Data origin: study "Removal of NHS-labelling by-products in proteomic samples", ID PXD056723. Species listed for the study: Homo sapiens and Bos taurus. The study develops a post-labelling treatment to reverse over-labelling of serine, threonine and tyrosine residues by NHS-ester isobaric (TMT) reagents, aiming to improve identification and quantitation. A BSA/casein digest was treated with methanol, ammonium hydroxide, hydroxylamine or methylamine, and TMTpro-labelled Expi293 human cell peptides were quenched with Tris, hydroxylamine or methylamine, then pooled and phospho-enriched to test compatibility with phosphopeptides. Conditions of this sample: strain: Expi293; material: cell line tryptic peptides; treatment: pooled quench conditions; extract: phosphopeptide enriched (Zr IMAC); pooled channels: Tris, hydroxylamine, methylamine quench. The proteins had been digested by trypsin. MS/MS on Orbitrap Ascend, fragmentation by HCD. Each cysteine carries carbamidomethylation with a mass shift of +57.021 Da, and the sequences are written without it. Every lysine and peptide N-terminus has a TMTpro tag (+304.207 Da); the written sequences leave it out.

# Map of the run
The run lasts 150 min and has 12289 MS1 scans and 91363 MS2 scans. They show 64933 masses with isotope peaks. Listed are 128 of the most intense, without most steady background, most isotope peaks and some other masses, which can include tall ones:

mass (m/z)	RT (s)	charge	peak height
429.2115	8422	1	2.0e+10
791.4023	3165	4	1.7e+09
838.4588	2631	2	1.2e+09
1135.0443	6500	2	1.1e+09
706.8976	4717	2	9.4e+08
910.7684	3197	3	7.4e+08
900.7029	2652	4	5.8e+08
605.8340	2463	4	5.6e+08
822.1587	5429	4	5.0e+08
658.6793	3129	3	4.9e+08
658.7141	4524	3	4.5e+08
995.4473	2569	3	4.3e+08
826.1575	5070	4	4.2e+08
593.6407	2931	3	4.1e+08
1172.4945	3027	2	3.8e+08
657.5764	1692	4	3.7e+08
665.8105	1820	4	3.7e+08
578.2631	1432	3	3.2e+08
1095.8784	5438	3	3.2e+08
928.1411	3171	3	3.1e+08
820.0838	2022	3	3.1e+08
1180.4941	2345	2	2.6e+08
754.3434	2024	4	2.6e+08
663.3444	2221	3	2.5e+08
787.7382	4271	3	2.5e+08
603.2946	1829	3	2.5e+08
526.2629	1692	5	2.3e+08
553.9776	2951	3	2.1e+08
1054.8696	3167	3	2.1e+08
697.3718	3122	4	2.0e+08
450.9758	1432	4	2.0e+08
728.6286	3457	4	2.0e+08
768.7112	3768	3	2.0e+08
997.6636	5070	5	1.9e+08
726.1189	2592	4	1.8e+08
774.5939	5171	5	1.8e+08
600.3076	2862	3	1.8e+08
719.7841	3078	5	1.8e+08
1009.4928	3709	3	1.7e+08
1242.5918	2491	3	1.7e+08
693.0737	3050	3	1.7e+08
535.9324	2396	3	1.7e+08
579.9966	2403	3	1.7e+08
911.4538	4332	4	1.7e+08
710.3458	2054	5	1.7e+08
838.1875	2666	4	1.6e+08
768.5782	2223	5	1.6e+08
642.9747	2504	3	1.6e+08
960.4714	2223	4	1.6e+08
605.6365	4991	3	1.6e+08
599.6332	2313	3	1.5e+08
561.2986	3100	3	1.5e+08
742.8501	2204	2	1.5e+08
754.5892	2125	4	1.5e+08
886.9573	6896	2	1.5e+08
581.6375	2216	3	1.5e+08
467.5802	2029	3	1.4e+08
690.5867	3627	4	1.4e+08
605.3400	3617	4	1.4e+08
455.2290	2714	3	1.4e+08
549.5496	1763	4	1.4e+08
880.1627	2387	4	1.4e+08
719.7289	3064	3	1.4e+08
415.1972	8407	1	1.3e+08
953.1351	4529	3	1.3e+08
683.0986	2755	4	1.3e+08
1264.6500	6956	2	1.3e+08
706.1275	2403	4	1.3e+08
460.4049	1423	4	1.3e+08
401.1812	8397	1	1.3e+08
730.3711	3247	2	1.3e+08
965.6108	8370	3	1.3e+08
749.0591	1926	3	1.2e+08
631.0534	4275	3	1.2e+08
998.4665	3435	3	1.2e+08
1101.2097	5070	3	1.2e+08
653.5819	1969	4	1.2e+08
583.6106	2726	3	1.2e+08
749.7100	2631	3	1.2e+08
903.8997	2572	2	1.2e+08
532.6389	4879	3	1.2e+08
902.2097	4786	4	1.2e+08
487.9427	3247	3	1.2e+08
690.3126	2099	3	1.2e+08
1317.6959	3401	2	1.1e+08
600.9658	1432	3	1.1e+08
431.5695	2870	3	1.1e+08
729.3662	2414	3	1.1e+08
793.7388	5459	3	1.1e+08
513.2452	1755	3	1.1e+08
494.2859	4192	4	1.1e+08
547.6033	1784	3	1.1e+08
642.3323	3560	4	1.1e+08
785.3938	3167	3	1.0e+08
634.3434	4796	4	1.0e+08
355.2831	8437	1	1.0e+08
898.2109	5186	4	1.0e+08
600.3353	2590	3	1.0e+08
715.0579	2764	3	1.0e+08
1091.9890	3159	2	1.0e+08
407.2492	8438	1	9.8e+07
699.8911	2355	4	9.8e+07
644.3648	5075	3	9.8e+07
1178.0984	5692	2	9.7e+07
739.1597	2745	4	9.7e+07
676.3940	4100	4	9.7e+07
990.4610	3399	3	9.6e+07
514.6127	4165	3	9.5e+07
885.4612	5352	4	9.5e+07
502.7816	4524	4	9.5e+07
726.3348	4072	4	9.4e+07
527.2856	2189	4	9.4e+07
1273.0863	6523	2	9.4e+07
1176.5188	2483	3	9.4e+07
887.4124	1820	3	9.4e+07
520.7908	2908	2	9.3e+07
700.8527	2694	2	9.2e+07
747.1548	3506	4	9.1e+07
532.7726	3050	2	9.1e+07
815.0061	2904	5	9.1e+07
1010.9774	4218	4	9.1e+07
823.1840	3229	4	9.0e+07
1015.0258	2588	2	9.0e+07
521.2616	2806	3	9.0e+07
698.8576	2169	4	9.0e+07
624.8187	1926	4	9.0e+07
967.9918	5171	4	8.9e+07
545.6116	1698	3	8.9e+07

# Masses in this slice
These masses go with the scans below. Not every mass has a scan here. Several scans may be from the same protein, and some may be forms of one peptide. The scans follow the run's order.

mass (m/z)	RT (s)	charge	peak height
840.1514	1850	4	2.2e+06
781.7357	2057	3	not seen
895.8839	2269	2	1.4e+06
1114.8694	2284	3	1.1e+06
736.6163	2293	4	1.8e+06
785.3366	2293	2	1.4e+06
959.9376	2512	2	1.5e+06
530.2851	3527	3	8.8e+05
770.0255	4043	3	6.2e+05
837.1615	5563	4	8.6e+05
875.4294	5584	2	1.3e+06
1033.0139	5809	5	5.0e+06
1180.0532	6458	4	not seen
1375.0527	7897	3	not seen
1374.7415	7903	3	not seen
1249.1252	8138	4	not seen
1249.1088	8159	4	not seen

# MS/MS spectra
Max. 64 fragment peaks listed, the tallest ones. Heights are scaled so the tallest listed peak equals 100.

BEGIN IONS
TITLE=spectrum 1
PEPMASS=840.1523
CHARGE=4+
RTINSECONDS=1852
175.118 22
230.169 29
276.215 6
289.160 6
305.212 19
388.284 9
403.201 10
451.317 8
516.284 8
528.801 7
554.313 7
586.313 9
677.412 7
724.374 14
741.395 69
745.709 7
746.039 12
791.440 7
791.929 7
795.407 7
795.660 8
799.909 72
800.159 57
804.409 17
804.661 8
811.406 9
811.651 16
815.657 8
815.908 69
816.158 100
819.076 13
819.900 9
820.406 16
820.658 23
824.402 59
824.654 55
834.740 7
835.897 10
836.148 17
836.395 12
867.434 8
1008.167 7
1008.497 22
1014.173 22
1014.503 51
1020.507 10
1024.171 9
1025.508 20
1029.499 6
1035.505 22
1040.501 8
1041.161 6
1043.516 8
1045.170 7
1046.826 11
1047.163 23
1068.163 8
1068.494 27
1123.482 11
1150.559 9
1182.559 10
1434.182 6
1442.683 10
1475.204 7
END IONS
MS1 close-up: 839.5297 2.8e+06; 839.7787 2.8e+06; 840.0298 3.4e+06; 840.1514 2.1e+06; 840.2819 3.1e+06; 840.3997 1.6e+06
What each peak is: y1 at 175.118, y2 at 289.160, y3 at 403.201, y4 at 516.284, y6 at 741.395, y10 at 1123.482, b4^2 at 528.801, b5^2 at 586.313, b11^3 at 745.709, y6-17 at 724.374, y8-98 at 867.434, y10-98 at 1025.508, precursor-98^4 at 815.657, precursor-17^4 at 835.897, cleaved tag at 305.212, b11^3 isotope at 746.039, precursor-17^4 isotope at 836.148, precursor-17^4 2nd isotope at 836.395
Possible sequences: {"GM(ox)KDDKEEEEDGTGS(ph)PQLNNR": 0.85}

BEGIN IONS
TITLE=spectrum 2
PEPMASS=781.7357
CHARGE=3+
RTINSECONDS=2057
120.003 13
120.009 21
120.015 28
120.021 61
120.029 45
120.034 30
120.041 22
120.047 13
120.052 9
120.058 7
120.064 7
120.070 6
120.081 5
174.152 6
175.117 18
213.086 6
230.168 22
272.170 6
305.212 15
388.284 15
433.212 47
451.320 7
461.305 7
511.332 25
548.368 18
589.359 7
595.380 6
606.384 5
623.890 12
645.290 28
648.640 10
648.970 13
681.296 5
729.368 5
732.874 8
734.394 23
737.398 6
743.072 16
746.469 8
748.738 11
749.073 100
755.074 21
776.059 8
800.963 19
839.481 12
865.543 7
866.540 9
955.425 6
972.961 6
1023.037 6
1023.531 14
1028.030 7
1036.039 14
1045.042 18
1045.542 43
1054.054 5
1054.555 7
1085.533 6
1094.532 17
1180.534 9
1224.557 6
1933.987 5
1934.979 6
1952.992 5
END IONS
What each peak is: y1 at 175.117, y4 at 433.212, y6 at 645.290, b2 at 461.305, b3 at 589.359, b4^2 at 511.332, b6^2 at 595.380, b7^2 at 623.890, y13-98 at 1224.557, b11-98^2 at 800.963, b16-98^2 at 1036.039, precursor-98^3 at 749.073, precursor-17^3 at 776.059, cleaved tag at 305.212
Possible sequences: {"GVQKPAGPSTS(ph)PDGNSR": 0.80, "GVQKPAGPS(ph)TSPDGNSR": 0.10, "GVQKPAGPST(ph)SPDGNSR": 0.05}
The fragments leave the site open.

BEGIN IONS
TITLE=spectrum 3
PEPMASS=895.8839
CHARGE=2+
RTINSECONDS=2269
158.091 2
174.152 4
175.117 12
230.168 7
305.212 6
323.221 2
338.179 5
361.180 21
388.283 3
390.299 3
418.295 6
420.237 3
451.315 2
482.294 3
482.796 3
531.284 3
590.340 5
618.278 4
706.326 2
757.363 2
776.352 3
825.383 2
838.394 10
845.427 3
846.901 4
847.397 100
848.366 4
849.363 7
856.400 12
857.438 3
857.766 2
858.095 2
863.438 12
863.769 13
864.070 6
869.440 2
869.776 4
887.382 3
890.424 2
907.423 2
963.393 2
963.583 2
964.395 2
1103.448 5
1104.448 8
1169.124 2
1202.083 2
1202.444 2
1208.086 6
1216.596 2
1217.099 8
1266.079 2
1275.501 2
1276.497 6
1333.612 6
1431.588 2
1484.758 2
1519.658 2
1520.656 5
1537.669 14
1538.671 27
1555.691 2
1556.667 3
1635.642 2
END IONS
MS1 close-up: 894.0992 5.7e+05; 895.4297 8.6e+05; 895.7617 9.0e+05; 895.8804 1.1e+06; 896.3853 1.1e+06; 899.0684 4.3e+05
What each peak is: y1 at 175.117, y3 at 361.180, y6 at 618.278, y8 at 848.366, y9 at 963.393, b1 at 418.295, b3 at 590.340, y1-17 at 158.091, y11-98 at 1103.448, y13-98 at 1275.501, b6-98 at 845.427, a1 at 390.299, precursor-98^2 at 846.901, cleaved tag at 305.212, y9 isotope at 964.395
Possible sequences: {"LGDAS(ph)DTEAADGER": 0.98}

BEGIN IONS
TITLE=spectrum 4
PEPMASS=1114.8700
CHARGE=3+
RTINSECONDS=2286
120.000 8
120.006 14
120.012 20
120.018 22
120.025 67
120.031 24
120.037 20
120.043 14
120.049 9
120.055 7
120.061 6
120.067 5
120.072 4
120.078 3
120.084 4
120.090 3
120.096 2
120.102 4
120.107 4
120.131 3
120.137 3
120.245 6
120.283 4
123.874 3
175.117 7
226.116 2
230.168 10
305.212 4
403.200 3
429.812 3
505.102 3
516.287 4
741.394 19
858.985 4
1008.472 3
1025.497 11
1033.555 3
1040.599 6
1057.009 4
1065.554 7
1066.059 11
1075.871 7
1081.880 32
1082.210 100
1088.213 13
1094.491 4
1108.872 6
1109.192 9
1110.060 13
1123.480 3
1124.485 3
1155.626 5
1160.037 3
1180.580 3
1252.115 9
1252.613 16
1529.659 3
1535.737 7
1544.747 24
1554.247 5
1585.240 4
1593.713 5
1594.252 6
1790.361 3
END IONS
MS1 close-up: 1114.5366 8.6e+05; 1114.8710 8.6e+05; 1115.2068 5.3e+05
What each peak is: y1 at 175.117, y3 at 403.200, y4 at 516.287, y6 at 741.394, y10 at 1123.480, b4 at 1040.599, b5 at 1155.626, b7^2 at 858.985, b11^2 at 1110.060, y10-98 at 1025.497, y18-98^2 at 1160.037, b13-17^2 at 1180.580, b15-98^2 at 1252.115, precursor-98^3 at 1081.880, cleaved tag at 305.212, precursor-98^3 isotope at 1082.210, y10 isotope at 1124.485, b15-98^2 isotope at 1252.613
Possible sequences: {"GMKDDKEEEEDGTGS(ph)PQLNNR at M+1": 0.85}

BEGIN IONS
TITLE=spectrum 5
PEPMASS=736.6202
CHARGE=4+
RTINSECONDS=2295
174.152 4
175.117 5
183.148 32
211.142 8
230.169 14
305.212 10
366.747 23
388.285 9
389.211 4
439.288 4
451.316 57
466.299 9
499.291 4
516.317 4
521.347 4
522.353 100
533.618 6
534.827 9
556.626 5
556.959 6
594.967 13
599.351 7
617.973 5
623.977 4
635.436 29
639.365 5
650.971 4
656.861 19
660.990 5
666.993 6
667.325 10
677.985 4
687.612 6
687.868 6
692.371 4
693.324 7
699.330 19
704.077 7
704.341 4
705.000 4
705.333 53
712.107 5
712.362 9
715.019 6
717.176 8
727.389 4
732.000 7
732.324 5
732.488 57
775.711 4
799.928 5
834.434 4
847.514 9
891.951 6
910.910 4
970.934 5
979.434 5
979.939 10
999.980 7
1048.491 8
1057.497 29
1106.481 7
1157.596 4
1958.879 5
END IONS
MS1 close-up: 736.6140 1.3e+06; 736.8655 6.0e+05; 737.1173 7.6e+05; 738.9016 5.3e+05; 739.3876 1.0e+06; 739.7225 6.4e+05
What each peak is: y1 at 451.316, y2 at 522.353, y3 at 635.436, y4 at 732.488, y4^2 at 366.747, y5 at 847.514, b2 at 499.291, b3^2 at 466.299, b4^2 at 534.827, b5^2 at 599.351, b6^2 at 656.861, b9^2 at 799.928, b9^3 at 533.618, b14^2 at 1106.481, b8-17^2 at 727.389, b10-98^2 at 834.434, b11-98^2 at 891.951, b13-98^2 at 999.980, b14-98^2 at 1057.497, int. PL-28 at 183.148, int. PL at 211.142, cleaved tag at 305.212
Possible sequences: {"GHKHEDGTQS(ph)DSEDPLAK": 0.85, "GHKHEDGT(ph)QSDSEDPLAK": 0.10}
The fragments leave the site open.

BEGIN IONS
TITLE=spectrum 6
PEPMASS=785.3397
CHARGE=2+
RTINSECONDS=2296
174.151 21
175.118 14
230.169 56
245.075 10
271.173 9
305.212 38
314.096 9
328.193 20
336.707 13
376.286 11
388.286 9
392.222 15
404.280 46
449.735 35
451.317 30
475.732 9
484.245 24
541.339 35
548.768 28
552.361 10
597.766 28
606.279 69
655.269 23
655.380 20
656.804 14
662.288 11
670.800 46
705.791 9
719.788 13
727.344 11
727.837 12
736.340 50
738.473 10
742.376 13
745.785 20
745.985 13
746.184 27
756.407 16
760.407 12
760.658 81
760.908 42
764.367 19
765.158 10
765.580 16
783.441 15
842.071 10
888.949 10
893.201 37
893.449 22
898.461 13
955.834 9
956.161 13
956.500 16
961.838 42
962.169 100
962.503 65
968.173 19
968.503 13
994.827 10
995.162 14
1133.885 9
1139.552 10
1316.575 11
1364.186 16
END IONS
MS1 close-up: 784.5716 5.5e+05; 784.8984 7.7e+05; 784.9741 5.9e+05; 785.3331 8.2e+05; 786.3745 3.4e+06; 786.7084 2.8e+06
What each peak is: b1 at 404.280, b2 at 541.339, b3 at 655.380, b4 at 783.441, b5 at 898.461, b5^2 at 449.735, b8^2 at 655.269, b9^2 at 719.788, b6-98^2 at 484.245, b7-98^2 at 548.768, b8-98^2 at 606.279, b9-98^2 at 670.800, a1 at 376.286, precursor-98^2 at 736.340, cleaved tag at 305.212
Possible sequences: {"VHNQDS(ph)EDEL": 0.99}

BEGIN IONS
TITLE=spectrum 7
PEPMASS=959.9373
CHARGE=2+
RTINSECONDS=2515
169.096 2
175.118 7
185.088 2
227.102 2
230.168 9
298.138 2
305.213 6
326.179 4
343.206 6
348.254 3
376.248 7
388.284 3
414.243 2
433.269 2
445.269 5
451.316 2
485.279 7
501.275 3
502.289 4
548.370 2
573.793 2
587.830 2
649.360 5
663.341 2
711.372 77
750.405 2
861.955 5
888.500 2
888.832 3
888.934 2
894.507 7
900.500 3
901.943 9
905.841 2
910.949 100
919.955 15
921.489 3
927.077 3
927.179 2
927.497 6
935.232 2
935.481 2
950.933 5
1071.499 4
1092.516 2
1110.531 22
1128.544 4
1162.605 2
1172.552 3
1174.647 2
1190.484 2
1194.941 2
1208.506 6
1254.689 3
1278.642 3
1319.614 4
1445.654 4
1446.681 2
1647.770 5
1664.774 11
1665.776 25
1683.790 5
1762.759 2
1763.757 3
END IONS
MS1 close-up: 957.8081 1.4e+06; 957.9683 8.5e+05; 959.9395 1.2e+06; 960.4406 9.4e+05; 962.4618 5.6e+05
What each peak is: y1 at 175.118, y3 at 343.206, y4 at 414.243, y5 at 485.279, y7 at 711.372, y11 at 1071.499, y12 at 1172.552, y13 at 1319.614, b1 at 376.248, b2 at 433.269, b9 at 1208.506, y3-17 at 326.179, y15-98 at 1445.654, b3-98 at 502.289, b4-98 at 649.360, b5-98 at 750.405, b9-98 at 1110.531, a1 at 348.254, precursor-98^2 at 910.949, precursor-18^2 at 950.933, int. AP at 169.096, int. PE at 227.102, int. PEA at 298.138, cleaved tag at 305.213
Possible sequences: {"AGS(ph)FTGTSDPEAAPAR": 0.99}

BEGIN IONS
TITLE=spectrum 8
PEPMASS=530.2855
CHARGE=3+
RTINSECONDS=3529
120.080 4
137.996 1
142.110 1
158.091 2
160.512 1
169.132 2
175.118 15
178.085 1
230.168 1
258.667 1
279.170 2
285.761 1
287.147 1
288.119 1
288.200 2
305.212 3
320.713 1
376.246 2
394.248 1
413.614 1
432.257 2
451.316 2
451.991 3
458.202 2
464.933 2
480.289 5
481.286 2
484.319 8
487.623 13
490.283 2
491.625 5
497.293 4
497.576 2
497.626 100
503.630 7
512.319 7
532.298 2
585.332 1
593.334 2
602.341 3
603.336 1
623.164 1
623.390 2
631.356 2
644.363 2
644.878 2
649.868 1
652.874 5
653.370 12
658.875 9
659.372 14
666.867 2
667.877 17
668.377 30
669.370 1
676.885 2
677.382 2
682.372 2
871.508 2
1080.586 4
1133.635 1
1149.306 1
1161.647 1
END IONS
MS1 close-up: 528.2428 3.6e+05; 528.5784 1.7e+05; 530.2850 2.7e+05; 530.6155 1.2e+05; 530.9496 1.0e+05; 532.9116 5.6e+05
What each peak is: y1 at 175.118, y2 at 288.200, y4 at 484.319, y5^2 at 320.713, y6^2 at 394.248, y8^2 at 480.289, b1 at 376.246, y1-17 at 158.091, y5-17 at 623.390, y7-17 at 871.508, b3-98 at 532.298, b4-98 at 603.336, b9-98^2 at 602.341, b10-98^2 at 658.875, precursor-98^3 at 497.626, Imm-F at 120.080, cleaved tag at 305.212
Possible sequences: {"ASS(ph)ATFRPVIR": 0.55, "AS(ph)SATFRPVIR": 0.45}
The fragments leave the site open.

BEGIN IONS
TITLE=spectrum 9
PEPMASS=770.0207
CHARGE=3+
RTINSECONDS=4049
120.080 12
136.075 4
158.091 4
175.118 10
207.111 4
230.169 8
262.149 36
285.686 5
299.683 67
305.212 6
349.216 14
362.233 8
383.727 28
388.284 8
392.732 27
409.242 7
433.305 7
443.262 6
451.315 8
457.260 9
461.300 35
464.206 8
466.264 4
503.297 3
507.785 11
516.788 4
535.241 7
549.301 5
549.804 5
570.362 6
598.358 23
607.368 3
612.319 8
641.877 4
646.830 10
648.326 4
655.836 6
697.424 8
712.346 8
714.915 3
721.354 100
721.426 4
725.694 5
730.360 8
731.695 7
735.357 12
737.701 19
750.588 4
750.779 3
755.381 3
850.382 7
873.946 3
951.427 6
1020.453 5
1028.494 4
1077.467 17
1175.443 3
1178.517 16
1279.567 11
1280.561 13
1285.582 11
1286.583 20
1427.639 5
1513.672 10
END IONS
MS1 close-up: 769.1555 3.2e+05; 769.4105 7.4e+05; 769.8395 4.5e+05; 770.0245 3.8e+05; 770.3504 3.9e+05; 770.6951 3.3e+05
What each peak is: y1 at 175.118, y2 at 262.149, y4 at 464.206, y5 at 535.241, y6 at 648.326, y7 at 735.357, y8 at 850.382, y9 at 951.427, y11 at 1175.443, b1 at 362.233, b2 at 461.300, b3 at 598.358, b3^2 at 299.683, b4 at 697.424, b4^2 at 349.216, b5^2 at 392.732, b6^2 at 466.264, b7^2 at 516.788, y1-17 at 158.091, y10-98 at 1020.453, y11-98 at 1077.467, y12-98 at 1178.517, y13-98 at 1279.567, y15-98 at 1513.672, b5-18^2 at 383.727, b6-18^2 at 457.260, b7-18^2 at 507.785, b15-98^2 at 873.946, a2 at 433.305, a3 at 570.362, Imm-F at 120.080, cleaved tag at 305.212, y13-98 isotope at 1280.561
Possible sequences: {"GVHVSFTTGS(ph)TDSLASDSR": 0.95}

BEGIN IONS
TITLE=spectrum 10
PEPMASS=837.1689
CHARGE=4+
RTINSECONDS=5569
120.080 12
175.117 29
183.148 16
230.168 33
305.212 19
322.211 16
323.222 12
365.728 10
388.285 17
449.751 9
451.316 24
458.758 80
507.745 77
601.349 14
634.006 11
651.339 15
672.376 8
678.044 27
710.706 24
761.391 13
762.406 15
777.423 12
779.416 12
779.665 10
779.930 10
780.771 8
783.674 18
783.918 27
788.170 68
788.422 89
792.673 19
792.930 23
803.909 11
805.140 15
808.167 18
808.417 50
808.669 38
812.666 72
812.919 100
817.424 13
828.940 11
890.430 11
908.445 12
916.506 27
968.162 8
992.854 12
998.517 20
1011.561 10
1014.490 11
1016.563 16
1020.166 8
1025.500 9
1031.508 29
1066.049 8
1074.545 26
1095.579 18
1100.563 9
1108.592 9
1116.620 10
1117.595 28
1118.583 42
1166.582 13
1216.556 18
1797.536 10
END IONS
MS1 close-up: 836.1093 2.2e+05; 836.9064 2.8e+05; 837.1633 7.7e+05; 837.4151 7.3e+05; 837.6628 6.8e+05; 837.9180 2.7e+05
What each peak is: y1 at 175.117, y5 at 651.339, y10 at 1216.556, y17^2 at 1166.582, b6 at 1014.490, b6^2 at 507.745, b11^3 at 634.006, b13^3 at 710.706, y8-98 at 908.445, y10-98 at 1118.583, y15-98^2 at 1011.561, y17-98^2 at 1117.595, b3-98^2 at 322.211, b4-98^2 at 365.728, b6-98 at 916.506, b6-98^2 at 458.758, b13-98^2 at 1016.563, precursor-98^4 at 812.666, Imm-F at 120.080, cleaved tag at 305.212, precursor-98^4 isotope at 812.919
Possible sequences: {"RIS(ph)SADPDKLQTEPLSTS(ph)FEISR": 0.35, "RIS(ph)SADPDKLQTEPLS(ph)TSFEISR": 0.30, "RIS(ph)SADPDKLQTEPLST(ph)SFEISR": 0.10}
The fragments leave the site open.

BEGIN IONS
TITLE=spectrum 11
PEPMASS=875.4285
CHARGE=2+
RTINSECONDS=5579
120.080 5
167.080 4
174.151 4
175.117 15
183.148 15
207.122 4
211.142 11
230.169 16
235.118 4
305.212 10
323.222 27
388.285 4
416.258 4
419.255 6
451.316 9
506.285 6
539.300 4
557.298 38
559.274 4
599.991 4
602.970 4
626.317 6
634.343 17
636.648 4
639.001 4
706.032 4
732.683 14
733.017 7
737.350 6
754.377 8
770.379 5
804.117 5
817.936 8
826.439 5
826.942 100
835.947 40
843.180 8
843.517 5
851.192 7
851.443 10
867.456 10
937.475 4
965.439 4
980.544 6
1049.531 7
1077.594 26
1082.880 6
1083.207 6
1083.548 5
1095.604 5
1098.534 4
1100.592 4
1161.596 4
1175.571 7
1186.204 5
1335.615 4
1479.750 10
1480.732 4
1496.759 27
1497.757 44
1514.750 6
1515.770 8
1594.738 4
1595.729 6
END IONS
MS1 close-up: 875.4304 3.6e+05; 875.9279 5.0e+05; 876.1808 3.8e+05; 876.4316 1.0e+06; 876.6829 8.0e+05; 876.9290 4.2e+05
What each peak is: y1 at 175.117, y3 at 416.258, b2 at 506.285, precursor-98^2 at 826.439, cleaved tag at 305.212
Possible sequences: {"SNS(ph)AWQIYLQR": 0.75, "SNSAWQIY(ph)LQR": 0.10}
The fragments leave the site open.

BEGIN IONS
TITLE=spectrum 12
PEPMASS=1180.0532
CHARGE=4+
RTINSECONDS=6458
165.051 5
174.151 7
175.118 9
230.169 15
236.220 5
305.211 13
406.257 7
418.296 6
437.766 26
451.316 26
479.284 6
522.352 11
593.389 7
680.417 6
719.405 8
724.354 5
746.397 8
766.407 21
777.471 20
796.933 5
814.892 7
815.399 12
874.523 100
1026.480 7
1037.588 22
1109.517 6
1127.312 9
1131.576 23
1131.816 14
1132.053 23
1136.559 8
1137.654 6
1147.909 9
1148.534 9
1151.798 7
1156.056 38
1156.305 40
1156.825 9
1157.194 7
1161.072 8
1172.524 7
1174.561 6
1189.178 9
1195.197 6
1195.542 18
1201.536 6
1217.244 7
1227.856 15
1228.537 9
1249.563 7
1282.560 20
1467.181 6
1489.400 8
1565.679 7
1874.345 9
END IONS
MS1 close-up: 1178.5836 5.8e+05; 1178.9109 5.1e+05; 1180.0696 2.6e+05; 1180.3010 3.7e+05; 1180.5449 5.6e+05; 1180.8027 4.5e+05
What each peak is: y1 at 451.316, y2 at 522.352, y3 at 593.389, y4 at 680.417, y5 at 777.471, y6 at 874.523, y6^2 at 437.766, y7 at 1037.588, y11^2 at 746.397, b1 at 406.257, b13-98^2 at 814.892, cleaved tag at 305.211, b13-98^2 isotope at 815.399
Possible sequences: {"TS(ph)SNASTISGRLS(ph)PIMTEQDDLGEGDVHSMVYPPSAAK": 0.20, "TSS(ph)NASTISGRLS(ph)PIMTEQDDLGEGDVHSMVYPPSAAK": 0.15, "TSSNAS(ph)TISGRLS(ph)PIMTEQDDLGEGDVHSMVYPPSAAK": 0.10, "TS(ph)SNAS(ph)TISGRLSPIMTEQDDLGEGDVHSMVYPPSAAK": 0.05}
The fragments leave the site open.

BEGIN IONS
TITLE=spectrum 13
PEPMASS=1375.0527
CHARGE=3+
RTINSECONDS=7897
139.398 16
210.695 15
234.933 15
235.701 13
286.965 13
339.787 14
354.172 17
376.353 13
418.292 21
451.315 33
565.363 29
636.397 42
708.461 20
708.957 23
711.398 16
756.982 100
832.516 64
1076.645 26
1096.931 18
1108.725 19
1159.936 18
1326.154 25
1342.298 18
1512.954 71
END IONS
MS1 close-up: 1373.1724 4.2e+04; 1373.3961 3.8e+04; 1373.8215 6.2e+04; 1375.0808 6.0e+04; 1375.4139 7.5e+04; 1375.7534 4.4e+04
What each peak is: y1 at 451.315, y4 at 1108.725, y7^2 at 708.461, y8 at 1512.954, y8^2 at 756.982, b1 at 418.292, b2 at 565.363, b3 at 636.397, b5 at 832.516, b7 at 1076.645, int. PQQ at 354.172, y7^2 isotope at 708.957
Possible sequences: {"LFAPVPFPSGSTEDVS(ph)PSGPQQPPPLPQKK at M+1": 0.30, "LFAPVPFPSGSTEDVSPS(ph)GPQQPPPLPQKK at M+1": 0.10, "LFAPVPFPS(ph)GSTEDVSPSGPQQ(deam)PPPLPQKK": 0.10, "LFAPVPFPS(ph)GSTEDVSPSGPQQPPPLPQKK at M+1": 0.10}

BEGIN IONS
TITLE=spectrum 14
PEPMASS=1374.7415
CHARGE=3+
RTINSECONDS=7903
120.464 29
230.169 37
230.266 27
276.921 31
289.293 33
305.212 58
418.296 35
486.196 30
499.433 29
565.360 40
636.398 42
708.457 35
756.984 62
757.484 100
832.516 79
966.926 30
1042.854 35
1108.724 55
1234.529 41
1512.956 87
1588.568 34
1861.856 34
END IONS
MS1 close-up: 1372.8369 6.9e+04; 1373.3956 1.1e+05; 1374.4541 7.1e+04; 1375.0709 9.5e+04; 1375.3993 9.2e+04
What each peak is: y4 at 1108.724, y7^2 at 708.457, y8 at 1512.956, y8^2 at 756.984, b1 at 418.296, b2 at 565.360, b3 at 636.398, b5 at 832.516, cleaved tag at 305.212, y8^2 isotope at 757.484
Possible sequences: {"LFAPVPFPSGSTEDVS(ph)PSGPQQPPPLPQKK": 0.20, "LFAPVPFPS(ph)GSTEDVSPSGPQQPPPLPQKK": 0.10, "LFAPVPFPSGSTEDVSPS(ph)GPQQPPPLPQKK": 0.10, "LFAPVPFPSGS(ph)TEDVSPSGPQQPPPLPQKK": 0.10}
The fragments leave the site open.

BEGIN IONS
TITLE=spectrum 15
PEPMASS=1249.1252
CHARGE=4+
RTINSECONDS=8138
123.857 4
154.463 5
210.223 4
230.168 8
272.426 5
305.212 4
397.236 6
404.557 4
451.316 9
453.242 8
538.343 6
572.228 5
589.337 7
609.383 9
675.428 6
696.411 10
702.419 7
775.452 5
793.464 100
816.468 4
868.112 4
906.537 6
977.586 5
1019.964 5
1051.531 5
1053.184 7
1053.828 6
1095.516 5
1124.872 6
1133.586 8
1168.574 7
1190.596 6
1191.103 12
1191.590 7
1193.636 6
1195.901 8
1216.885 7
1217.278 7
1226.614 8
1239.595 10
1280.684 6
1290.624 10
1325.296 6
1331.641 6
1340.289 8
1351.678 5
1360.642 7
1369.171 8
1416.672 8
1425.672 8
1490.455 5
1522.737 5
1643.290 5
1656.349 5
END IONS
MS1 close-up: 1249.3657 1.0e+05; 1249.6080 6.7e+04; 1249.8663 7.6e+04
What each peak is: y1 at 451.316, y2 at 538.343, y3 at 609.383, y4 at 696.411, y5 at 793.464, y5^2 at 397.236, y6 at 906.537, y7 at 977.586, y10 at 1280.684, b2 at 589.337, b3 at 702.419, b4 at 816.468, b8 at 1360.642, b14^2 at 1190.596, b16^2 at 1290.624, y5-18 at 775.452, b19-98^2 at 1425.672, int. PNLQ at 453.242, int. EKL at 675.428, cleaved tag at 305.212, b14^2 isotope at 1191.103
Possible sequences: {"FHINWEDNTEKLEDAES(ph)SNPNLQSLLSTDALPSASK": 0.35, "FHINWEDNTEKLEDAESS(ph)NPNLQSLLSTDALPSASK": 0.30, "FHINWEDNTEKLEDAESSNPNLQS(ph)LLSTDALPSASK": 0.20}
The fragments leave the site open.

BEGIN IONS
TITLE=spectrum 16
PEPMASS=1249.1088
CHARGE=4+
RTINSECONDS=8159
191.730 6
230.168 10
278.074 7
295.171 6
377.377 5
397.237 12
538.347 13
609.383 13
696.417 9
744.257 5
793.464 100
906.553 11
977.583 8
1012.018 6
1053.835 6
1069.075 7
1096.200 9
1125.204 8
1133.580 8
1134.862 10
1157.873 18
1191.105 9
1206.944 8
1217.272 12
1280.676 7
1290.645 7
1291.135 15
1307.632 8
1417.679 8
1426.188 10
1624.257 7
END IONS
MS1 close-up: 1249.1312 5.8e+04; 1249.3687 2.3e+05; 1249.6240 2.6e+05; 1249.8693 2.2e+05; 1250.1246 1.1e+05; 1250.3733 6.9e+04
What each peak is: y2 at 538.347, y3 at 609.383, y4 at 696.417, y5 at 793.464, y5^2 at 397.237, y6 at 906.553, y7 at 977.583, y10 at 1280.676, y22^2 at 1307.632, b2^2 at 295.171, b11^2 at 1012.018, b16^2 at 1290.645, b21^3 at 1053.835
Possible sequences: {"FHINWEDNTEKLEDAESS(ph)NPNLQSLLSTDALPSASK": 0.25, "FHINWEDNTEKLEDAESSNPNLQS(ph)LLSTDALPSASK": 0.25, "FHINWEDNTEKLEDAES(ph)SNPNLQSLLSTDALPSASK": 0.25, "FHINWEDNTEKLEDAESSNPNLQSLLS(ph)TDALPSASK": 0.10}
The fragments leave the site open.

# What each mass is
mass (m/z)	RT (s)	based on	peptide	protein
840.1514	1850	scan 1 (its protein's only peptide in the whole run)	GM(ox)KDDKEEEEDGTGS(ph)PQLNNR	ARRB1 (rests on one peptide)
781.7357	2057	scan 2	GVQKPAGPSTS(ph)PDGNSR (site uncertain)	PRAG1
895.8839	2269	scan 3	LGDAS(ph)DTEAADGER	CEP170B
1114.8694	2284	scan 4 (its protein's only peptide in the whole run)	GMKDDKEEEEDGTGS(ph)PQLNNR at M+1	ARRB1 (rests on one peptide)
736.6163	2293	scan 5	GHKHEDGTQS(ph)DSEDPLAK (site uncertain)	CEP170B
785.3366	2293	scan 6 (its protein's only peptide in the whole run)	VHNQDS(ph)EDEL	BBS10 (rests on one peptide)
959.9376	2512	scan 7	AGS(ph)FTGTSDPEAAPAR	CEP170B
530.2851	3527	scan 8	ASS(ph)ATFRPVIR (site uncertain)	CEP170B
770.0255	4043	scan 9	GVHVSFTTGS(ph)TDSLASDSR	PRAG1
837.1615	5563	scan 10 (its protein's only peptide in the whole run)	RIS(ph)SADPDKLQTEPLSTS(ph)FEISR (only a guess)	KIF20B, if the peptide is right (rests on one peptide)
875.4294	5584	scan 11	SNS(ph)AWQIYLQR (site uncertain)	MINK1
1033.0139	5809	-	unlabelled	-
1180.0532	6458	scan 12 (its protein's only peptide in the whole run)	TS(ph)SNASTISGRLS(ph)PIMTEQDDLGEGDVHSMVYPPSAAK (only a guess)	FOXO1, if the peptide is right (rests on one peptide)
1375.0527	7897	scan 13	LFAPVPFPSGSTEDVS(ph)PSGPQQPPPLPQKK at M+1 (only a guess)	PRAG1, if the peptide is right
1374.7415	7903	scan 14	LFAPVPFPSGSTEDVS(ph)PSGPQQPPPLPQKK (only a guess)	PRAG1, if the peptide is right
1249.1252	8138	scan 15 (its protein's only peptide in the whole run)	FHINWEDNTEKLEDAES(ph)SNPNLQSLLSTDALPSASK (site uncertain)	ASF1A (rests on one peptide)
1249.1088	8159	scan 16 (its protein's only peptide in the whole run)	FHINWEDNTEKLEDAESS(ph)NPNLQSLLSTDALPSASK (site uncertain)	ASF1A (rests on one peptide)

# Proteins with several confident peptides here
- Scans 2 and 9: 2 peptides of Inactive tyrosine-protein kinase PRAG1 (PRAG1, Q86YV5). These scans cover residues 138-154 and 750-768 of its 1406 residues. Scans 13 and 14 may belong here too.
- Scans 3, 5, 7 and 8: 4 peptides of Centrosomal protein of 170 kDa protein B (CEP170B, Q9Y4F5). These scans cover residues 351-368, 603-613, 1131-1144 and 1177-1192 of its 1589 residues.